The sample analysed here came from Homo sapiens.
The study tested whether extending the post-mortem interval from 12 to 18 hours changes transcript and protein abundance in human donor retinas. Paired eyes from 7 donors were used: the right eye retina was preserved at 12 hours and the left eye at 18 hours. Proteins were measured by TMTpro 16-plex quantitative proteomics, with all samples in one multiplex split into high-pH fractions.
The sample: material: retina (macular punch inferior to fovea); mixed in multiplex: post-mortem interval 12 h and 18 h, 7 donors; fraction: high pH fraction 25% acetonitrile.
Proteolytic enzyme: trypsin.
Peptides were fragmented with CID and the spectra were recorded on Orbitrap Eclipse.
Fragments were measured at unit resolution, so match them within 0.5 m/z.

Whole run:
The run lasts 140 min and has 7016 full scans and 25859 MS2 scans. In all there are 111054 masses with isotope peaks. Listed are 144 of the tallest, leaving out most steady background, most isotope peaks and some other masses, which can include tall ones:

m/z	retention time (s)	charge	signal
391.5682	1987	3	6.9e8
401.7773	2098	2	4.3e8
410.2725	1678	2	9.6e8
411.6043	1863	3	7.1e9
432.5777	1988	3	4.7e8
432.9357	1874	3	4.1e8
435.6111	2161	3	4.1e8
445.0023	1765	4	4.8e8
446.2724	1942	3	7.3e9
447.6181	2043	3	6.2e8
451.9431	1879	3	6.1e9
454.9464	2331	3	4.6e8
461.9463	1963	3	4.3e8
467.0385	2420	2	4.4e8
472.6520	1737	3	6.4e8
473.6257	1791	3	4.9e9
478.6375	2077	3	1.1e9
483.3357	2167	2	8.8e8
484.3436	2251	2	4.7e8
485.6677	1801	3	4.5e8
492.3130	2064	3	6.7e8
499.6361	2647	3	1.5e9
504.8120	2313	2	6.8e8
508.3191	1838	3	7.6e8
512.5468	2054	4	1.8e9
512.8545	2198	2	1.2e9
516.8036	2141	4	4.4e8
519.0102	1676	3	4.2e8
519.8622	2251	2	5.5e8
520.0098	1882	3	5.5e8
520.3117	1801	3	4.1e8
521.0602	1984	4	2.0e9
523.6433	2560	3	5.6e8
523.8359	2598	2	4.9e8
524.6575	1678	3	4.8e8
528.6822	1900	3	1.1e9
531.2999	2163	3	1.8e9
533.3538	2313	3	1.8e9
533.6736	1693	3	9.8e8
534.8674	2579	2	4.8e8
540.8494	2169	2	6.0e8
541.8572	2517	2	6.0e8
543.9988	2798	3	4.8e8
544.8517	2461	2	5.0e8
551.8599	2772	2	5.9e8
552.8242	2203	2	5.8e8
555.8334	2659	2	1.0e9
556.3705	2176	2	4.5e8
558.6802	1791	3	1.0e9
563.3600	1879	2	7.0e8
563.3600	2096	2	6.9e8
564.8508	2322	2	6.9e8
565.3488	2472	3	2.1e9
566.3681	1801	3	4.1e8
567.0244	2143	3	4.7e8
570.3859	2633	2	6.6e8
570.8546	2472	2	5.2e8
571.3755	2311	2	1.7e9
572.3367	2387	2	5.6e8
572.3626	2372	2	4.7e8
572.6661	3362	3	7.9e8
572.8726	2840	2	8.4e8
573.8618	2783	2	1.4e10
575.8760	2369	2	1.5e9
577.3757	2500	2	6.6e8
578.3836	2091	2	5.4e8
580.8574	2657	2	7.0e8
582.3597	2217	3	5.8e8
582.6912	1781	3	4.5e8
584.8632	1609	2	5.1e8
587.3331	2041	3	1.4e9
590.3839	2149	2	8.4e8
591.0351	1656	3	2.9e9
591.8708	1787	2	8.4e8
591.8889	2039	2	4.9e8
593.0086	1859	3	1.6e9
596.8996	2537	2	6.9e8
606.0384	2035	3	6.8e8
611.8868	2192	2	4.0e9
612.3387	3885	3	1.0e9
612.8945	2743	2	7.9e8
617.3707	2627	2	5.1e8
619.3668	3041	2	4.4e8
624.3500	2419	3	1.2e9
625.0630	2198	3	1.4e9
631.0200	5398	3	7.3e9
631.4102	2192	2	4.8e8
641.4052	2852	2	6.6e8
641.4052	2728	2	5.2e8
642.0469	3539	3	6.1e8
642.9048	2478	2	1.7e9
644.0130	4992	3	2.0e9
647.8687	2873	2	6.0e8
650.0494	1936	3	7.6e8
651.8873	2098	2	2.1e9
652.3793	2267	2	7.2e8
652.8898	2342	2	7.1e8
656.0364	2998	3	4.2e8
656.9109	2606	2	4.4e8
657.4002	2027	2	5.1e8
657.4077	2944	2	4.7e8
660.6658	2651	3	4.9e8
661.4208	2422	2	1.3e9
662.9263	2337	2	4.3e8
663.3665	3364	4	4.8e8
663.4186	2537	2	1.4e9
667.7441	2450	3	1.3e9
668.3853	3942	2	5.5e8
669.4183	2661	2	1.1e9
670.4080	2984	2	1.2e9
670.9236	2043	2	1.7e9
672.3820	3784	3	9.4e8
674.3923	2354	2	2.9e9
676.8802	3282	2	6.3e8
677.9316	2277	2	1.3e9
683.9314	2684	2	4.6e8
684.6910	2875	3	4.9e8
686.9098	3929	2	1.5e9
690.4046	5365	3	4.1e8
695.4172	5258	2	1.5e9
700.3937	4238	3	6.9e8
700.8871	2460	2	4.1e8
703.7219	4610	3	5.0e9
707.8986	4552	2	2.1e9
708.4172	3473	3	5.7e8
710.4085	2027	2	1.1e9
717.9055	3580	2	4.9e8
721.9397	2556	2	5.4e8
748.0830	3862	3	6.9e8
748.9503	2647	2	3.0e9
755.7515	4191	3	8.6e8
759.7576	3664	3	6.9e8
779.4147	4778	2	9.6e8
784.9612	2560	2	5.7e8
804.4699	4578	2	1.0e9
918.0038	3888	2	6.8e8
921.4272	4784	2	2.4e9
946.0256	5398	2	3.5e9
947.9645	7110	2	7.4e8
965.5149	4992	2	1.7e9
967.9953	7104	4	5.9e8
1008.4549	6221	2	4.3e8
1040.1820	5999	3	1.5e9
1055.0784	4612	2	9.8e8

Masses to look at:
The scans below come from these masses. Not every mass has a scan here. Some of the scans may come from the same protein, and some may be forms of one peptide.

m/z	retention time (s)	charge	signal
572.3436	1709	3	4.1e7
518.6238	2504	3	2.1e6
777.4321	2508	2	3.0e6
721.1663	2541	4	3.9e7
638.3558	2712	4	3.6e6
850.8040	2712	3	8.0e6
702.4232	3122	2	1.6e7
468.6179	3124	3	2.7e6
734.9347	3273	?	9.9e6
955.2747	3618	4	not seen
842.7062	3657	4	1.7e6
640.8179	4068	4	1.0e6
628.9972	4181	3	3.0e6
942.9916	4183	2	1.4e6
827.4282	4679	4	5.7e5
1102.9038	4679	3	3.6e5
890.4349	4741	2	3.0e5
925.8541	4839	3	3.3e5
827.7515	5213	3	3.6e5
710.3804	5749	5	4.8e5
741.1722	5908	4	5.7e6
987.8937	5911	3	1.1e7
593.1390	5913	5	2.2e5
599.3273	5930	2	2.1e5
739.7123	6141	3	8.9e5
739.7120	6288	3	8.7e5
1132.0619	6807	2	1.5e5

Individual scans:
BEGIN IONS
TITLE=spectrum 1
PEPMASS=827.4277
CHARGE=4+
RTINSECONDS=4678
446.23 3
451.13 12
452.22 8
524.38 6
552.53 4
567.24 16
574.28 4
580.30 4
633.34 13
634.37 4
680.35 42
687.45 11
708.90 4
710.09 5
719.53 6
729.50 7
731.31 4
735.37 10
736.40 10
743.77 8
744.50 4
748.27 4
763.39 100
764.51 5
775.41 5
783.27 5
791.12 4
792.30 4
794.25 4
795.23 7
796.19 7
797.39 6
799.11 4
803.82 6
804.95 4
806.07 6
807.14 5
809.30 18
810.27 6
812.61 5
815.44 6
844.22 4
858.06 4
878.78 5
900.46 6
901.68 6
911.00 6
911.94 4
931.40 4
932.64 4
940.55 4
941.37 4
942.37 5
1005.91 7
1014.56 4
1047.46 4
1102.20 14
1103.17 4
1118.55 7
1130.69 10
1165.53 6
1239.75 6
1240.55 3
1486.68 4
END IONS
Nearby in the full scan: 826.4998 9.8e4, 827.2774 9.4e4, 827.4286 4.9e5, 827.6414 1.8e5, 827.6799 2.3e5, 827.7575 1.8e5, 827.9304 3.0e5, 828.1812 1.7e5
Call: (+304.21)-TVQPVAM(+15.99)GPDGLPVDASSVSNNYIQTLGR (0.90)
From: Catenin delta-1 (CTNND1, O60716)
Fragment matches:
y4 446.23
b6^2 451.13
y5 574.28
b3 633.34
b3 iso1 634.37
y6 687.45
b6 900.46
y17^2 911.00
b7 1047.46
y21^2 1102.20
y22^2 1130.69
y10 1165.53
y24^2 1239.75
b12 1486.68

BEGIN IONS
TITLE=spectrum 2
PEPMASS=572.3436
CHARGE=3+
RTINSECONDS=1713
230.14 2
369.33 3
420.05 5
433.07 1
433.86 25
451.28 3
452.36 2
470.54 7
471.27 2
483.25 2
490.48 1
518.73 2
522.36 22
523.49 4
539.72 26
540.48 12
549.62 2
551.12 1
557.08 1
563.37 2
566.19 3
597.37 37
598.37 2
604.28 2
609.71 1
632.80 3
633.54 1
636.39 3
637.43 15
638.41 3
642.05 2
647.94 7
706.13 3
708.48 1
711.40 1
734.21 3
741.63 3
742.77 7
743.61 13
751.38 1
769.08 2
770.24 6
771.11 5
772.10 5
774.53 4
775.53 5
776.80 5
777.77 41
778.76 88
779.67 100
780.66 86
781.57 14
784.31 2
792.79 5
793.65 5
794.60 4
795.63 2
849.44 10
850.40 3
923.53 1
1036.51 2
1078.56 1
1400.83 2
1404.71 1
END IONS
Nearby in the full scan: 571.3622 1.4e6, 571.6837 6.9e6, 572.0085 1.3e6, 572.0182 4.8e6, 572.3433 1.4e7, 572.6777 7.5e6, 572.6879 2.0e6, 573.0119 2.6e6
Call: (+304.21)-K(+304.21)EPDDAK(+304.21) (0.98)
From: Neurofilament heavy polypeptide (NEFH, P12036)
Fragment matches:
b1^2 369.33
b2^2 433.86
y1 451.28
y2 522.36
y2 iso1 523.49
b4^2 539.72
b5^2 597.37
b6^2 632.80
y3 637.43
y3 iso1 638.41
y5 849.44
y5 iso1 850.40

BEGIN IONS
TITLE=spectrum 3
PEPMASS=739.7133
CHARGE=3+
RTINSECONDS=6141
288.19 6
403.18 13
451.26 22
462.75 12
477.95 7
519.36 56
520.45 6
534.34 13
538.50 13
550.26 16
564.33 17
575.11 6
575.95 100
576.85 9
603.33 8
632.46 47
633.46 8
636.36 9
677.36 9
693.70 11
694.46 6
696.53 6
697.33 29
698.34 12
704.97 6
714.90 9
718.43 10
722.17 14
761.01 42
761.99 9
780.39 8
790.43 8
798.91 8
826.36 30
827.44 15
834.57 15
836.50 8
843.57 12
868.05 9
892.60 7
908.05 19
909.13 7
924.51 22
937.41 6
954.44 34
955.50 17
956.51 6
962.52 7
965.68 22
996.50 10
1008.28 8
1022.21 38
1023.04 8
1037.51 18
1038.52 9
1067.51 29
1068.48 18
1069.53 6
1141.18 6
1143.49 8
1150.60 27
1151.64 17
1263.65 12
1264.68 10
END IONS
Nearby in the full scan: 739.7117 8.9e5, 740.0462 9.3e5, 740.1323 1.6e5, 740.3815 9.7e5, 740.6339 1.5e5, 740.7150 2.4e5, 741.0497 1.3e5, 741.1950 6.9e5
Call: (+304.21)-MQSSADLIIQEFM(+15.99)DLR (0.99)
From: Dystonin (DST, Q03001)
Fragment matches:
y2 288.19
y3 403.18
b6^2 462.75
y7^2 477.95
b7^2 519.36
y8^2 534.34
y4 550.26
b2 564.33
b8^2 575.95
b9^2 632.46
y5 697.33
y5 iso1 698.34
y11^2 704.97
b11^2 761.01
y6 826.36
b12^2 834.57
b13^2 908.05
b6 924.51
y7-NH3 937.41
y7 954.44
y7 iso1 955.50
b14^2 965.68
b15^2 1022.21
b7 1037.51
b7 iso1 1038.52
y8 1067.51
y8 iso1 1068.48
b8 1150.60
b8 iso1 1151.64
b9 1263.65
b9 iso1 1264.68

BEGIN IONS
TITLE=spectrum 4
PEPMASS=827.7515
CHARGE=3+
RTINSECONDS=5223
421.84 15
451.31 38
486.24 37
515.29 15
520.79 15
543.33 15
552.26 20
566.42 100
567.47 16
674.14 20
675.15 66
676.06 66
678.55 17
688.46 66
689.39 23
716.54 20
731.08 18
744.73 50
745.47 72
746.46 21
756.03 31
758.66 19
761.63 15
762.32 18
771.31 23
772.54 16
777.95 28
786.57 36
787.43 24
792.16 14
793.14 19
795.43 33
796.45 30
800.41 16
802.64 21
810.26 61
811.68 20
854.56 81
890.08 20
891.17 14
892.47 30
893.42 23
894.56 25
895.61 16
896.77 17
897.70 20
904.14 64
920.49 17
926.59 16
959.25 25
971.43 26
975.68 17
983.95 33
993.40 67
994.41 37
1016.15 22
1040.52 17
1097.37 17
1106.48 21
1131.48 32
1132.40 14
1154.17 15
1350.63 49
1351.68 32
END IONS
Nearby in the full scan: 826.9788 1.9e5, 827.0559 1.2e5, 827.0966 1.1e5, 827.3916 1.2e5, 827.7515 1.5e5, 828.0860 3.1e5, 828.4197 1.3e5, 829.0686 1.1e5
Call: (+304.21)-THVEAEC(+57.02)PFLTFDDLLNR (0.99)
From: Asparagine--tRNA ligase, cytoplasmic (NARS1, O43776)
Fragment matches:
b5^2 421.84
b6^2 486.24
y4 515.29
b2 543.33
b7^2 566.42
b9^2 688.46
b10^2 744.73
y6 745.47
y6 iso1 746.46
y12^2 756.03
b4 771.31
b11-H2O^2 786.57
b11^2 795.43
y7 892.47
y15^2 920.49
b13^2 926.59
b6 971.43
b14^2 983.95
y8 993.40
y8 iso1 994.41
b15^2 1040.52
y9 1106.48
b7 1131.48
b7 iso1 1132.40
b17^2 1154.17
y11 1350.63
y11 iso1 1351.68

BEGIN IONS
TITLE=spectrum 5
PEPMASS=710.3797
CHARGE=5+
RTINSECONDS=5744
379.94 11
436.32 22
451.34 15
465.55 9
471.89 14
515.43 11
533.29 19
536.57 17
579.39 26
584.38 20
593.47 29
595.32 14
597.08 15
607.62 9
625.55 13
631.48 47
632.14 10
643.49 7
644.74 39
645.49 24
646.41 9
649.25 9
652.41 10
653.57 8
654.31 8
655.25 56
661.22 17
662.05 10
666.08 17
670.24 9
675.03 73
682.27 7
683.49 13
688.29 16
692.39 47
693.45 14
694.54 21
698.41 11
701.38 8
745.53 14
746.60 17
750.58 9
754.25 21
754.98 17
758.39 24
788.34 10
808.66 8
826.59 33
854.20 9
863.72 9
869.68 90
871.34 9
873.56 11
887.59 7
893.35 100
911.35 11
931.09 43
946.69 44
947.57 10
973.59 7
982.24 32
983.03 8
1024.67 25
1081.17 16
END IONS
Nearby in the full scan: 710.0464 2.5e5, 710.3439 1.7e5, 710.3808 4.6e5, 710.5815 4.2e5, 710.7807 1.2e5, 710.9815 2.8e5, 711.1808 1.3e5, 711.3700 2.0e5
Call: (+304.21)-VEPQLAEDQPVHGDIDLVMNLIDNHK(+304.21) (0.99)
From: Dystonin (DST, Q03001)
Fragment matches:
y1 451.34
b2 533.29
y9^2 694.54
b4 758.39
y11^2 808.66
y19^3 826.59
y20^3 869.68
b5 871.34
y21^3 893.35
y22^3 931.09
y23^3 973.59
b16^2 1024.67
b17^2 1081.17

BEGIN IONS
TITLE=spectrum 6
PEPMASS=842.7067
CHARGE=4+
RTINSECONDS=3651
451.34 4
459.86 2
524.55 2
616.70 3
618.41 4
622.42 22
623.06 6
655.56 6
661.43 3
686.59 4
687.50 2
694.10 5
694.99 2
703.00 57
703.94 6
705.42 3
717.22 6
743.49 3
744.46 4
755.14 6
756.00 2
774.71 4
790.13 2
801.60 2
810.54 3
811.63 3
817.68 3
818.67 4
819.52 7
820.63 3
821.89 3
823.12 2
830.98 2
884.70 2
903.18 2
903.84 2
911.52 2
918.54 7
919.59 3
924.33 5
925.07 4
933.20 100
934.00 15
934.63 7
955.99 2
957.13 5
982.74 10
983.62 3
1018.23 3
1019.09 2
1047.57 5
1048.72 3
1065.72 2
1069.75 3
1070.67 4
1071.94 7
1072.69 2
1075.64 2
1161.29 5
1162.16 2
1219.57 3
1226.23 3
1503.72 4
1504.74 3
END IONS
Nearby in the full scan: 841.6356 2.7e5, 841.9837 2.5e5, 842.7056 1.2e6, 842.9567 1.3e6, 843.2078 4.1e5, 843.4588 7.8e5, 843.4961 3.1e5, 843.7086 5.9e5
Call: (+304.21)-SLLSNVEGDNAVPMQHNNRPTQPLK(+304.21) (0.99)
From: Carbonic anhydrase 1 (CA1, P00915)
Fragment matches:
y1 451.34
b3 618.41
y13^3 622.42
y3 661.43
b11^2 703.00
b4 705.42
b5 819.52
b5 iso1 820.63
y12^2 884.70
b6 918.54
b6 iso1 919.59
y13^2 933.20
y14^2 982.74
y15^2 1018.23
b7 1047.57
b7 iso1 1048.72
y18^2 1161.29
b9 1219.57
b12 1503.72
b12 iso1 1504.74

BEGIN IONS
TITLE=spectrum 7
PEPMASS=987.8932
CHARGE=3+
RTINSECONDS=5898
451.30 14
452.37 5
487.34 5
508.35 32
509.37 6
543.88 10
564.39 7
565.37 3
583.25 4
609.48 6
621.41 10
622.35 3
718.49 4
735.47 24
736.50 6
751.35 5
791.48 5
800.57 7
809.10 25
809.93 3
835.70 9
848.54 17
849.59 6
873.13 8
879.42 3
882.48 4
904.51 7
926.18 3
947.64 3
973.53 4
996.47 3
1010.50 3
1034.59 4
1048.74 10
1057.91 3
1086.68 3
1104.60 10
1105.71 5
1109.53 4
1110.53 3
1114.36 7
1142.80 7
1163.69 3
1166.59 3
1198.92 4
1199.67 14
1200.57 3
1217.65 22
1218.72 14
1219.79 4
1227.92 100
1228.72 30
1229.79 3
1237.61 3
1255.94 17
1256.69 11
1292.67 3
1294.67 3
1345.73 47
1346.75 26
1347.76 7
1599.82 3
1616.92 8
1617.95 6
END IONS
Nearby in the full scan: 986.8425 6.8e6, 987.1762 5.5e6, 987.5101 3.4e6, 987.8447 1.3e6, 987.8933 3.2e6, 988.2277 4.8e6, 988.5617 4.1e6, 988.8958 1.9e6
Call: (+304.21)-EVEEISLLQPQVEESVLNLGK(+304.21) (0.99)
From: Nucleolar protein 56 (NOP56, O00567)
Fragment matches:
y1 451.30
y1 iso1 452.37
y2 508.35
y2 iso1 509.37
y3 621.41
y3 iso1 622.35
y4-NH3 718.49
y4 735.47
y4 iso1 736.50
b4 791.48
y12^2 809.10
b12^2 835.70
y5 848.54
y5 iso1 849.59
y13^2 873.13
b5 904.51
y6 947.64
b6-H2O 973.53
y7 1034.59
b16-H2O^2 1048.74
b7 1104.60
b7 iso1 1105.71
y8 1163.69
b8-H2O 1199.67
b8-H2O iso1 1200.57
b8 1217.65
b8 iso1 1218.72
b19^2 1227.92
y20-H2O^2 or b20^2 1255.94
y9 1292.67
b9 1345.73
b9 iso1 1346.75
y12 1616.92
y12 iso1 1617.95

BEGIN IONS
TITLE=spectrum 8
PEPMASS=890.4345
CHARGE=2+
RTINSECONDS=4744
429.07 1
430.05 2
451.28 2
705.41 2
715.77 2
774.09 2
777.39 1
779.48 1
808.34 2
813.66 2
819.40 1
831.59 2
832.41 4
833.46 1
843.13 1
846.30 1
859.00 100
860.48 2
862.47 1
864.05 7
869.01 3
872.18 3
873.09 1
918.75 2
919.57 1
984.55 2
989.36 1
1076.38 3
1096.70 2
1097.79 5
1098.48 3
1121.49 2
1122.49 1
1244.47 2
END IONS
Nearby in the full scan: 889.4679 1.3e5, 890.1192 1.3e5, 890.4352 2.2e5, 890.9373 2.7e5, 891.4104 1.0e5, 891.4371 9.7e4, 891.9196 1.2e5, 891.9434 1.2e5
Call: unassigned

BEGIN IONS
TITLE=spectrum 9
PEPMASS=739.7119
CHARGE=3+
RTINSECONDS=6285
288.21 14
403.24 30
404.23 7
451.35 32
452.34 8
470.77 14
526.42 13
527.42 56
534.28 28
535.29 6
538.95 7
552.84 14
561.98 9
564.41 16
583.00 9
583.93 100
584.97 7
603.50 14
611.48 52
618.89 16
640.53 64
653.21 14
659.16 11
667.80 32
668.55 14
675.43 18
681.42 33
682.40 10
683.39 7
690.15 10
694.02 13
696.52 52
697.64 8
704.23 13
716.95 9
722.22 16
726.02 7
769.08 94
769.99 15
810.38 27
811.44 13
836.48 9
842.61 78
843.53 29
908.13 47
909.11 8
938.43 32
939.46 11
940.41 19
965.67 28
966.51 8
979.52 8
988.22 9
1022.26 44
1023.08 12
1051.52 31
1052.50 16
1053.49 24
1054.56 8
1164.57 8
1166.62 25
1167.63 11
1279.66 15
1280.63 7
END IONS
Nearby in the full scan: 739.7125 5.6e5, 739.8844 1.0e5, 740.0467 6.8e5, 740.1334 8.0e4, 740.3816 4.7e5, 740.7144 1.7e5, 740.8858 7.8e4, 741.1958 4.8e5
Same precursor as scan 3, but 2 min later. A modification may sit on another residue here, which would move the fragments between the two sites. Recurring here: scan 3's b13^2, b14^2, b15^2, y2 and y3.
Call: (+304.21)-M(+15.99)QSSADLIIQEFMDLR (0.99)
From: Dystonin (DST, Q03001)
Fragment matches:
y2 288.21
y3 403.24
y3 iso1 404.23
y8^2 526.42
b7^2 527.42
y4 534.28
y4 iso1 535.29
y9^2 583.00
b8^2 583.93
b9^2 640.53
y5 681.42
y5 iso1 682.40
b10^2 704.23
b11^2 769.08
y6 810.38
y6 iso1 811.44
b12^2 842.61
b13^2 908.13
y7 938.43
y7 iso1 939.46
b6 940.41
b14^2 965.67
b15^2 1022.26
y8 1051.52
y8 iso1 1052.50
b7 1053.49
b7 iso1 1054.56
y9 1164.57
b8 1166.62
b8 iso1 1167.63
b9 1279.66
b9 iso1 1280.63

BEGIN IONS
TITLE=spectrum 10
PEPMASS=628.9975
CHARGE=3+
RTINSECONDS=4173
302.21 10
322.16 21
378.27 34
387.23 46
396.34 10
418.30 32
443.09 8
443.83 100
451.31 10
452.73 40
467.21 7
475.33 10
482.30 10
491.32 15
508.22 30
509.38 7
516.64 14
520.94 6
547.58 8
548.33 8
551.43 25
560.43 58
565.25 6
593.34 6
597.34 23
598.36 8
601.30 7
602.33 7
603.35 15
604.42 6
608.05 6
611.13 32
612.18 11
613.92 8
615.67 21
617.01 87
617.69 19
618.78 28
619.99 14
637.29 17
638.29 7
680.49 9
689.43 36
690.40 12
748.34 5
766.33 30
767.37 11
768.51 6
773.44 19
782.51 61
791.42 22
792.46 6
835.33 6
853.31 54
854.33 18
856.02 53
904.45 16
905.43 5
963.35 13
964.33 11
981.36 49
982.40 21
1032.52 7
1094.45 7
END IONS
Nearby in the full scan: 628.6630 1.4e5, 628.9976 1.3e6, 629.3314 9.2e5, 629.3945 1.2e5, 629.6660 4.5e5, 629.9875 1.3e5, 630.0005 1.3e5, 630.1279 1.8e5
Call: (+304.21)-AVQSTLQSEEWFR (0.99)
From: Neurofilament heavy polypeptide (NEFH, P12036)
Fragment matches:
y2 322.16
b5^2 396.34
b6-H2O^2 443.83
b6^2 452.73
b2 475.33
y7-H2O^2 482.30
y7^2 491.32
y3 508.22
y3 iso1 509.38
b7^2 516.64
b8-H2O^2 551.43
b8^2 560.43
b3 603.35
b3 iso1 604.42
y4 637.29
y4 iso1 638.29
b10-H2O^2 680.49
b10^2 689.43
y5-H2O 748.34
y5 766.33
y5 iso1 767.37
b5-H2O or b11-H2O^2 773.44
b11^2 782.51
b5 791.42
b5 iso1 792.46
y6-H2O 835.33
y6 853.31
y6 iso1 854.33
b12^2 856.02
b6 904.45
b6 iso1 905.43
y7-H2O 963.35
y7 981.36
y7 iso1 982.40
b7 1032.52
y8 1094.45

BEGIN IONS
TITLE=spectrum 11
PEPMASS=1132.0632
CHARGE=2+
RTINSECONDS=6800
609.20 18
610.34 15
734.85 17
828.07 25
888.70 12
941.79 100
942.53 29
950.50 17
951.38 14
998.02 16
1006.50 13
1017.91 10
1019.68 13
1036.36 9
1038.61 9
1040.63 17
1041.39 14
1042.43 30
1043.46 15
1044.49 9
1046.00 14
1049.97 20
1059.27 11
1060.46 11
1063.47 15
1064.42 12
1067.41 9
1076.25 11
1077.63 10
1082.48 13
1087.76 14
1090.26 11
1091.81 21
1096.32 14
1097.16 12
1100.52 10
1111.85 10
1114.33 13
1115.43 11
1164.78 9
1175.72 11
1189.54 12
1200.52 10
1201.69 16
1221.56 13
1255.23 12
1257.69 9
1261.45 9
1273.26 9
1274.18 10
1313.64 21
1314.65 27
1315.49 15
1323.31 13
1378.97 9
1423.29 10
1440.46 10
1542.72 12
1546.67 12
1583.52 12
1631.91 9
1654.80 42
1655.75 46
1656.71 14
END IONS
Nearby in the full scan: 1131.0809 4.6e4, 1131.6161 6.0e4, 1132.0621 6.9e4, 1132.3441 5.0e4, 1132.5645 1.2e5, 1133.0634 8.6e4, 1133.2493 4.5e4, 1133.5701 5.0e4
Call: (+304.21)-SSMGM(+15.99)DISAIDLINIESF (0.60) / (+304.21)-SSM(+15.99)GMDISAIDLINIESF (0.05) / another sequence or form (0.35)
Same sequence; the site is what is uncertain.
From: Nucleolar protein 56 (NOP56, O00567), if the peptide is right
Fragment matches, taking the likeliest candidate:
y5 609.20
y8 950.50
b7 1042.43
b7 iso1 1043.46
y9 1063.47
y9 iso1 1064.42
b9 1200.52
y11 1221.56
b10 1313.64
b13 1654.80
b13 iso1 1655.75

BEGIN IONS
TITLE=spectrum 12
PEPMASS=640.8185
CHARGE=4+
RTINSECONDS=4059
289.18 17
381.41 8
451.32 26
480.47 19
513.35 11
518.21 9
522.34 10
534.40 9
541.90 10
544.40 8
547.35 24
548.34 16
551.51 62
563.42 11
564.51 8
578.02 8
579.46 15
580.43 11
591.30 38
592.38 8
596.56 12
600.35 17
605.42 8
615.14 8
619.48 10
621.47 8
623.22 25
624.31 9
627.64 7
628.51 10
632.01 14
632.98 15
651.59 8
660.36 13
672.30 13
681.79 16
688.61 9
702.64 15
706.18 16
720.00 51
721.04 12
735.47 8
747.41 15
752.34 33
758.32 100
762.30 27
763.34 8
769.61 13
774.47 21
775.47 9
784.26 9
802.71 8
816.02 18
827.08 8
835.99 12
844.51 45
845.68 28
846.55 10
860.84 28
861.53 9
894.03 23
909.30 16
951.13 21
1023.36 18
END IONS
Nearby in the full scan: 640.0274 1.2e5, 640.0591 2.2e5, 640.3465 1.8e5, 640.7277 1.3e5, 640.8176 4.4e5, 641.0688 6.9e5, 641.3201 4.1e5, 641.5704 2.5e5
Call: (+304.21)-EIINVGHSFHVNFEDNDNR (0.99)
From: Carbonic anhydrase 1 (CA1, P00915)
Fragment matches:
y2 289.18
y4 518.21
b7^2 534.40
b2 547.35
b12^3 551.51
b8^2 578.02
y5-H2O 615.14
y10-H2O^2 621.47
b9^2 651.59
b3 660.36
b10^2 720.00
y12^2 747.41
b17^3 758.32
y6 762.30
y6 iso1 763.34
b11^2 769.61
b4 774.47
b4 iso1 775.47
y13^2 816.02
y14^2 844.51
y15^2 894.03
y7 909.30
y16^2 951.13
y8 1023.36

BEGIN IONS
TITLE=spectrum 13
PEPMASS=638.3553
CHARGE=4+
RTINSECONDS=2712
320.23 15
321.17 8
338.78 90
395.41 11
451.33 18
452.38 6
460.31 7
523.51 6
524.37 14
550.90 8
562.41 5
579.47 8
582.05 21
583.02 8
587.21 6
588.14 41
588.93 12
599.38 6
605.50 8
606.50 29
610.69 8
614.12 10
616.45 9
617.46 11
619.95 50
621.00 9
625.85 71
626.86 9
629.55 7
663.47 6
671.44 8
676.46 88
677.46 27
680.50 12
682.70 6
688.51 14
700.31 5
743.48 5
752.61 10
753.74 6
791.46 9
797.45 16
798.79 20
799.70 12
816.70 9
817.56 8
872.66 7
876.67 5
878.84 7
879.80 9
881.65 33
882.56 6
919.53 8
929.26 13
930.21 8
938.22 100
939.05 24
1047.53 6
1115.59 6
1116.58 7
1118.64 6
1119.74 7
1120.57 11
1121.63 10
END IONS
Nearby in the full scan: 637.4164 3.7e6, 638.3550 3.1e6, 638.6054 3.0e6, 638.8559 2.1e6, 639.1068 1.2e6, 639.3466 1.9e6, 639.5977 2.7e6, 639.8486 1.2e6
Call: (+304.21)-VMQQQQQTTQQQLPQK(+304.21) (0.99)
From: Splicing factor 3A subunit 1 (SF3A1, Q15459)
Fragment matches:
y3^2 338.78
y4^2 395.41
y1 451.33
y1 iso1 452.38
y6^2 523.51
y2-NH3 562.41
y2 579.47
b3 663.47
y3 676.46
y3 iso1 677.46
b9-H2O^2 680.50
y9^2 688.51
y10^2 752.61
b4 791.46
y11^2 816.70
b12^2 881.65
b5 919.53
b13-H2O^2 929.26
b13^2 938.22
b6 1047.53

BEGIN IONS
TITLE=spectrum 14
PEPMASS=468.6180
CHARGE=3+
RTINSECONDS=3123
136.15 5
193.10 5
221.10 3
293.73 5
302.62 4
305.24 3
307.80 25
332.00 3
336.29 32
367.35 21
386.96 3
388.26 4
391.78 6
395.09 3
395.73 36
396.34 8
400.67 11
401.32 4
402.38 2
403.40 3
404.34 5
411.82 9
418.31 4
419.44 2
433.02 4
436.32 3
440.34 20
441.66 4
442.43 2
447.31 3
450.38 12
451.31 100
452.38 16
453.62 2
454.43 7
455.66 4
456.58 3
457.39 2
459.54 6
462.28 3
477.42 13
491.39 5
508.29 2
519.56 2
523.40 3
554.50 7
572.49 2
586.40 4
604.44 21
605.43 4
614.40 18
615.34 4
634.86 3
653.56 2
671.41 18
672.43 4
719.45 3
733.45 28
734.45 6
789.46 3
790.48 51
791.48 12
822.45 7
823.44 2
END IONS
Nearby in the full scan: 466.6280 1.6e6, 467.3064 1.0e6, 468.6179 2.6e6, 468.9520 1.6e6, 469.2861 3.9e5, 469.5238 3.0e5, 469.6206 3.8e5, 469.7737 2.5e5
Call: (+304.21)-VSIEGYK(+304.21) (0.99)
From: Isocitrate dehydrogenase [NAD] subunit alpha, mitochondrial (IDH3A, P50213)
Fragment matches:
imm. Y 136.15
y2^2 307.80
y3^2 336.29
b4^2 367.35
b5^2 395.73
y4^2 400.67
b1 404.34
y1 451.31
y1 iso1 452.38
b6^2 477.42
b2 491.39
b3-H2O 586.40
b3 604.44
b3 iso1 605.43
y2 614.40
y2 iso1 615.34
y3 671.41
y3 iso1 672.43
b4 733.45
b4 iso1 734.45
b5 790.48
b5 iso1 791.48

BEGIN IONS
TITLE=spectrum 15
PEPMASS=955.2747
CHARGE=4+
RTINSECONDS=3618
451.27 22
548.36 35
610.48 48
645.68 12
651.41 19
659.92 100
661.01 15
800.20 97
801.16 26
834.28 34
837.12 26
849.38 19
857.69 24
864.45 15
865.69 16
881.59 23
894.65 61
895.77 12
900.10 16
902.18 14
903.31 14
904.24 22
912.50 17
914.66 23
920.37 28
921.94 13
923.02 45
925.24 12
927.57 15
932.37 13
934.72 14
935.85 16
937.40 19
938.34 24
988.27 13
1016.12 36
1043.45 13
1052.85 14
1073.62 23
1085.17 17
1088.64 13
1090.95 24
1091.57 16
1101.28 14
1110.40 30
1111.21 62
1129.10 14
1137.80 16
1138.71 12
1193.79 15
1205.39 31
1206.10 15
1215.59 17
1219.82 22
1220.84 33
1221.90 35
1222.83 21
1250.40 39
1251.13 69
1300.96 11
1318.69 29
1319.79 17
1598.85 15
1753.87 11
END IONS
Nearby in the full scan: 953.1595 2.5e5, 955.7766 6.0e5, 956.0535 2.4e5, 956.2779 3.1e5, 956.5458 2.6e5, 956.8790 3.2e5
Call: (+304.21)-QK(+304.21)PQEVPQEN(+0.98)GMEDPSISFSK(+304.21)PK(+304.21) (0.98)
From: Nucleolar protein 56 (NOP56, O00567)
Fragment matches:
y1 451.27
y2 548.36
b5^2 610.48
b6^2 659.92
y9^2 800.20
y17^3 834.28
b9^2 837.12
y10^2 857.69
b2 865.69
b10^2 894.65
y11^2 921.94
b11^2 923.02
a3 934.72
y13^2 1016.12
b13^2 1052.85
y14^2 or b4-NH3 1073.62
b14^2 1110.40
b5 1219.82
y17^2 1251.13
b6 1318.69
b6 iso1 1319.79
y9 1598.85

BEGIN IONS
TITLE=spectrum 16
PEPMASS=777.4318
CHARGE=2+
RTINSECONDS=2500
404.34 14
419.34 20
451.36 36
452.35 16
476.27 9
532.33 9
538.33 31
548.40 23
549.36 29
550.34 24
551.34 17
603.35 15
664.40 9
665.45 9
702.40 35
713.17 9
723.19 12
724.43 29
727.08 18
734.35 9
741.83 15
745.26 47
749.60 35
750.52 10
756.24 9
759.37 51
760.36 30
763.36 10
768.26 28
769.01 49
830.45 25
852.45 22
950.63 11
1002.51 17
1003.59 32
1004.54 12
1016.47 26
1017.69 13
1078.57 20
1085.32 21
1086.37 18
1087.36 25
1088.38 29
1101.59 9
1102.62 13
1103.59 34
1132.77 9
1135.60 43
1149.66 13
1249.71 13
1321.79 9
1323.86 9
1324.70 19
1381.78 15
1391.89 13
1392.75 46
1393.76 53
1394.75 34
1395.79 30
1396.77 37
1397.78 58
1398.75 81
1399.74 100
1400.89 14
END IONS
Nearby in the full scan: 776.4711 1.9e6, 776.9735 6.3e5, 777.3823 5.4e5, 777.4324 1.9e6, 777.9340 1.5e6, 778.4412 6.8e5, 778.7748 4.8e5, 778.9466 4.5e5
Call: (+304.21)-NGPEQWSK(+304.21) (0.99)
From: Carbonic anhydrase 1 (CA1, P00915)
Fragment matches:
b1 419.34
y1 451.36
b2 476.27
y2 538.33
b4 702.40
y3 724.43
b5 830.45
y4 852.45
b6 1016.47
y6 1078.57
b7 1103.59
y7 1135.60

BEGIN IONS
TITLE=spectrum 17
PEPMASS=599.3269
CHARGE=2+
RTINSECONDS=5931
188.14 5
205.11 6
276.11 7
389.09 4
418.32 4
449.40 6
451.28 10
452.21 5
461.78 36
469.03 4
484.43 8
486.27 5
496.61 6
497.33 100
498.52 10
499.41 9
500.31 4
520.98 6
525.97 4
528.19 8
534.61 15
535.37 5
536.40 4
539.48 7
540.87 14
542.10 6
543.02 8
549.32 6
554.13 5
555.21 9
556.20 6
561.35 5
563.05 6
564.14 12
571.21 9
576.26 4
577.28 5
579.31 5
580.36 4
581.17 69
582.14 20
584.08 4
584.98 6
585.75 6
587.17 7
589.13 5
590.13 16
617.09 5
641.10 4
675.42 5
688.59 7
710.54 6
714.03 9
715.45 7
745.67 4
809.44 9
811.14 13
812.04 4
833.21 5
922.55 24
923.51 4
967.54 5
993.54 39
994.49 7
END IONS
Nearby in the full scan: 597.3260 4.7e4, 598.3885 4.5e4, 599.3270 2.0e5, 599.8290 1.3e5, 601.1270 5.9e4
Call: (+304.21)-FEEVLAW (0.99)
From: Dystonin (DST, Q03001)
Fragment matches:
y1 205.11
y2 276.11
b2 581.17
b2 iso1 582.14
parent-H2O^2 590.13
b4 809.44
b5 922.55
b5 iso1 923.51
b6 993.54
b6 iso1 994.49

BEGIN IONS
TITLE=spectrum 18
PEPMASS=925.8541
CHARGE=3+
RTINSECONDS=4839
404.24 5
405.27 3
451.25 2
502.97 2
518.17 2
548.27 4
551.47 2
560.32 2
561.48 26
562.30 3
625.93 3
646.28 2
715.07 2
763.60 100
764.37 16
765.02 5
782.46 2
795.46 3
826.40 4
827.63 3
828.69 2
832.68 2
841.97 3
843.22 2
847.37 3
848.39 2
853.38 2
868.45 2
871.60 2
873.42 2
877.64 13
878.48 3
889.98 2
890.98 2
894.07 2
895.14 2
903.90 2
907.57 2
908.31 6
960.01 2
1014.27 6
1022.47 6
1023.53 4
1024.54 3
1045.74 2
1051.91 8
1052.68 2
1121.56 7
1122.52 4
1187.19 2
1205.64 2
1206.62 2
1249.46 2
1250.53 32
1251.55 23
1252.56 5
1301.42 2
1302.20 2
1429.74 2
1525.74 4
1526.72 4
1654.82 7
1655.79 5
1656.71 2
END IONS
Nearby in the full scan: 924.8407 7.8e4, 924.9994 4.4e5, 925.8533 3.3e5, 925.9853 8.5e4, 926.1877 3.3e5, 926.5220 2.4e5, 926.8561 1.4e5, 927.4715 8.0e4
Call: (+304.21)-VPPPPETPMPPPLPPTPDQVIVR (0.90)
From: Splicing factor 3A subunit 1 (SF3A1, Q15459)
Fragment matches:
b1 404.24
y10^2 561.48
y14^2 763.60
y7 826.40
y16^2 877.64
b7 1022.47
b7 iso1 1023.53
y10 1121.56
y10 iso1 1122.52
b9 1250.53
y14 1525.74
y14 iso1 1526.72
b13 1654.82
b13 iso1 1655.79

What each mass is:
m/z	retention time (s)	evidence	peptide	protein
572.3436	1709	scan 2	(+304.21)-K(+304.21)EPDDAK(+304.21)	NEFH
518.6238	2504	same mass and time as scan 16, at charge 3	(+304.21)-NGPEQWSK(+304.21)	CA1
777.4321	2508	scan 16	(+304.21)-NGPEQWSK(+304.21)	CA1
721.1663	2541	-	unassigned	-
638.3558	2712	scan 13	(+304.21)-VMQQQQQTTQQQLPQK(+304.21)	SF3A1
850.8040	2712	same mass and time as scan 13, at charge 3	(+304.21)-VMQQQQQTTQQQLPQK(+304.21)	SF3A1
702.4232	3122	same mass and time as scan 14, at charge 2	(+304.21)-VSIEGYK(+304.21)	IDH3A
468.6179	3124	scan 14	(+304.21)-VSIEGYK(+304.21)	IDH3A
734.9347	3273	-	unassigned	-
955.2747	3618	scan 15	(+304.21)-QK(+304.21)PQEVPQEN(+0.98)GMEDPSISFSK(+304.21)PK(+304.21)	NOP56
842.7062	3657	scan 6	(+304.21)-SLLSNVEGDNAVPMQHNNRPTQPLK(+304.21)	CA1
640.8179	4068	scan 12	(+304.21)-EIINVGHSFHVNFEDNDNR	CA1
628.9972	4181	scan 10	(+304.21)-AVQSTLQSEEWFR	NEFH
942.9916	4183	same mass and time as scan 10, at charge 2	(+304.21)-AVQSTLQSEEWFR	NEFH
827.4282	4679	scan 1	(+304.21)-TVQPVAM(+15.99)GPDGLPVDASSVSNNYIQTLGR	CTNND1
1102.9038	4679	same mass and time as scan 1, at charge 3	(+304.21)-TVQPVAM(+15.99)GPDGLPVDASSVSNNYIQTLGR	CTNND1
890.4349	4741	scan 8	unassigned	-
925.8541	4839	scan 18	(+304.21)-VPPPPETPMPPPLPPTPDQVIVR	SF3A1
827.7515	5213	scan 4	(+304.21)-THVEAEC(+57.02)PFLTFDDLLNR	NARS1
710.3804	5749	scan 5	(+304.21)-VEPQLAEDQPVHGDIDLVMNLIDNHK(+304.21)	DST
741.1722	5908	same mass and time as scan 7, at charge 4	(+304.21)-EVEEISLLQPQVEESVLNLGK(+304.21)	NOP56
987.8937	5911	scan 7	(+304.21)-EVEEISLLQPQVEESVLNLGK(+304.21)	NOP56
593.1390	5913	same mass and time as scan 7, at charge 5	(+304.21)-EVEEISLLQPQVEESVLNLGK(+304.21)	NOP56
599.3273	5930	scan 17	(+304.21)-FEEVLAW	DST
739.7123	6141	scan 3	(+304.21)-MQSSADLIIQEFM(+15.99)DLR	DST
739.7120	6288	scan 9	(+304.21)-M(+15.99)QSSADLIIQEFMDLR	DST
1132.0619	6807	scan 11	(+304.21)-SSMGM(+15.99)DISAIDLINIESF (uncertain)	NOP56, if the peptide is right

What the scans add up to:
- Scans 2 and 10: 2 peptides of Neurofilament heavy polypeptide (NEFH, P12036). These scans cover residues 282-294 and 931-937 of its 1020 residues.
- Scans 3, 5, 9 and 17: 3 peptides of Dystonin (DST, Q03001). These scans cover residues 1389-1404, 6833-6858 and 7012-7018 of its 7570 residues.
- Scans 6, 12 and 16: 3 peptides of Carbonic anhydrase 1 (CA1, P00915). These scans cover residues 12-19, 59-77 and 229-253 of its 261 residues.
- Scans 7 and 15: 2 peptides of Nucleolar protein 56 (NOP56, O00567). These scans cover residues 21-41 and 485-507 of its 594 residues. Scan 11 may belong here too.
- Scans 13 and 18: 2 peptides of Splicing factor 3A subunit 1 (SF3A1, Q15459). These scans cover residues 116-131 and 368-390 of its 793 residues.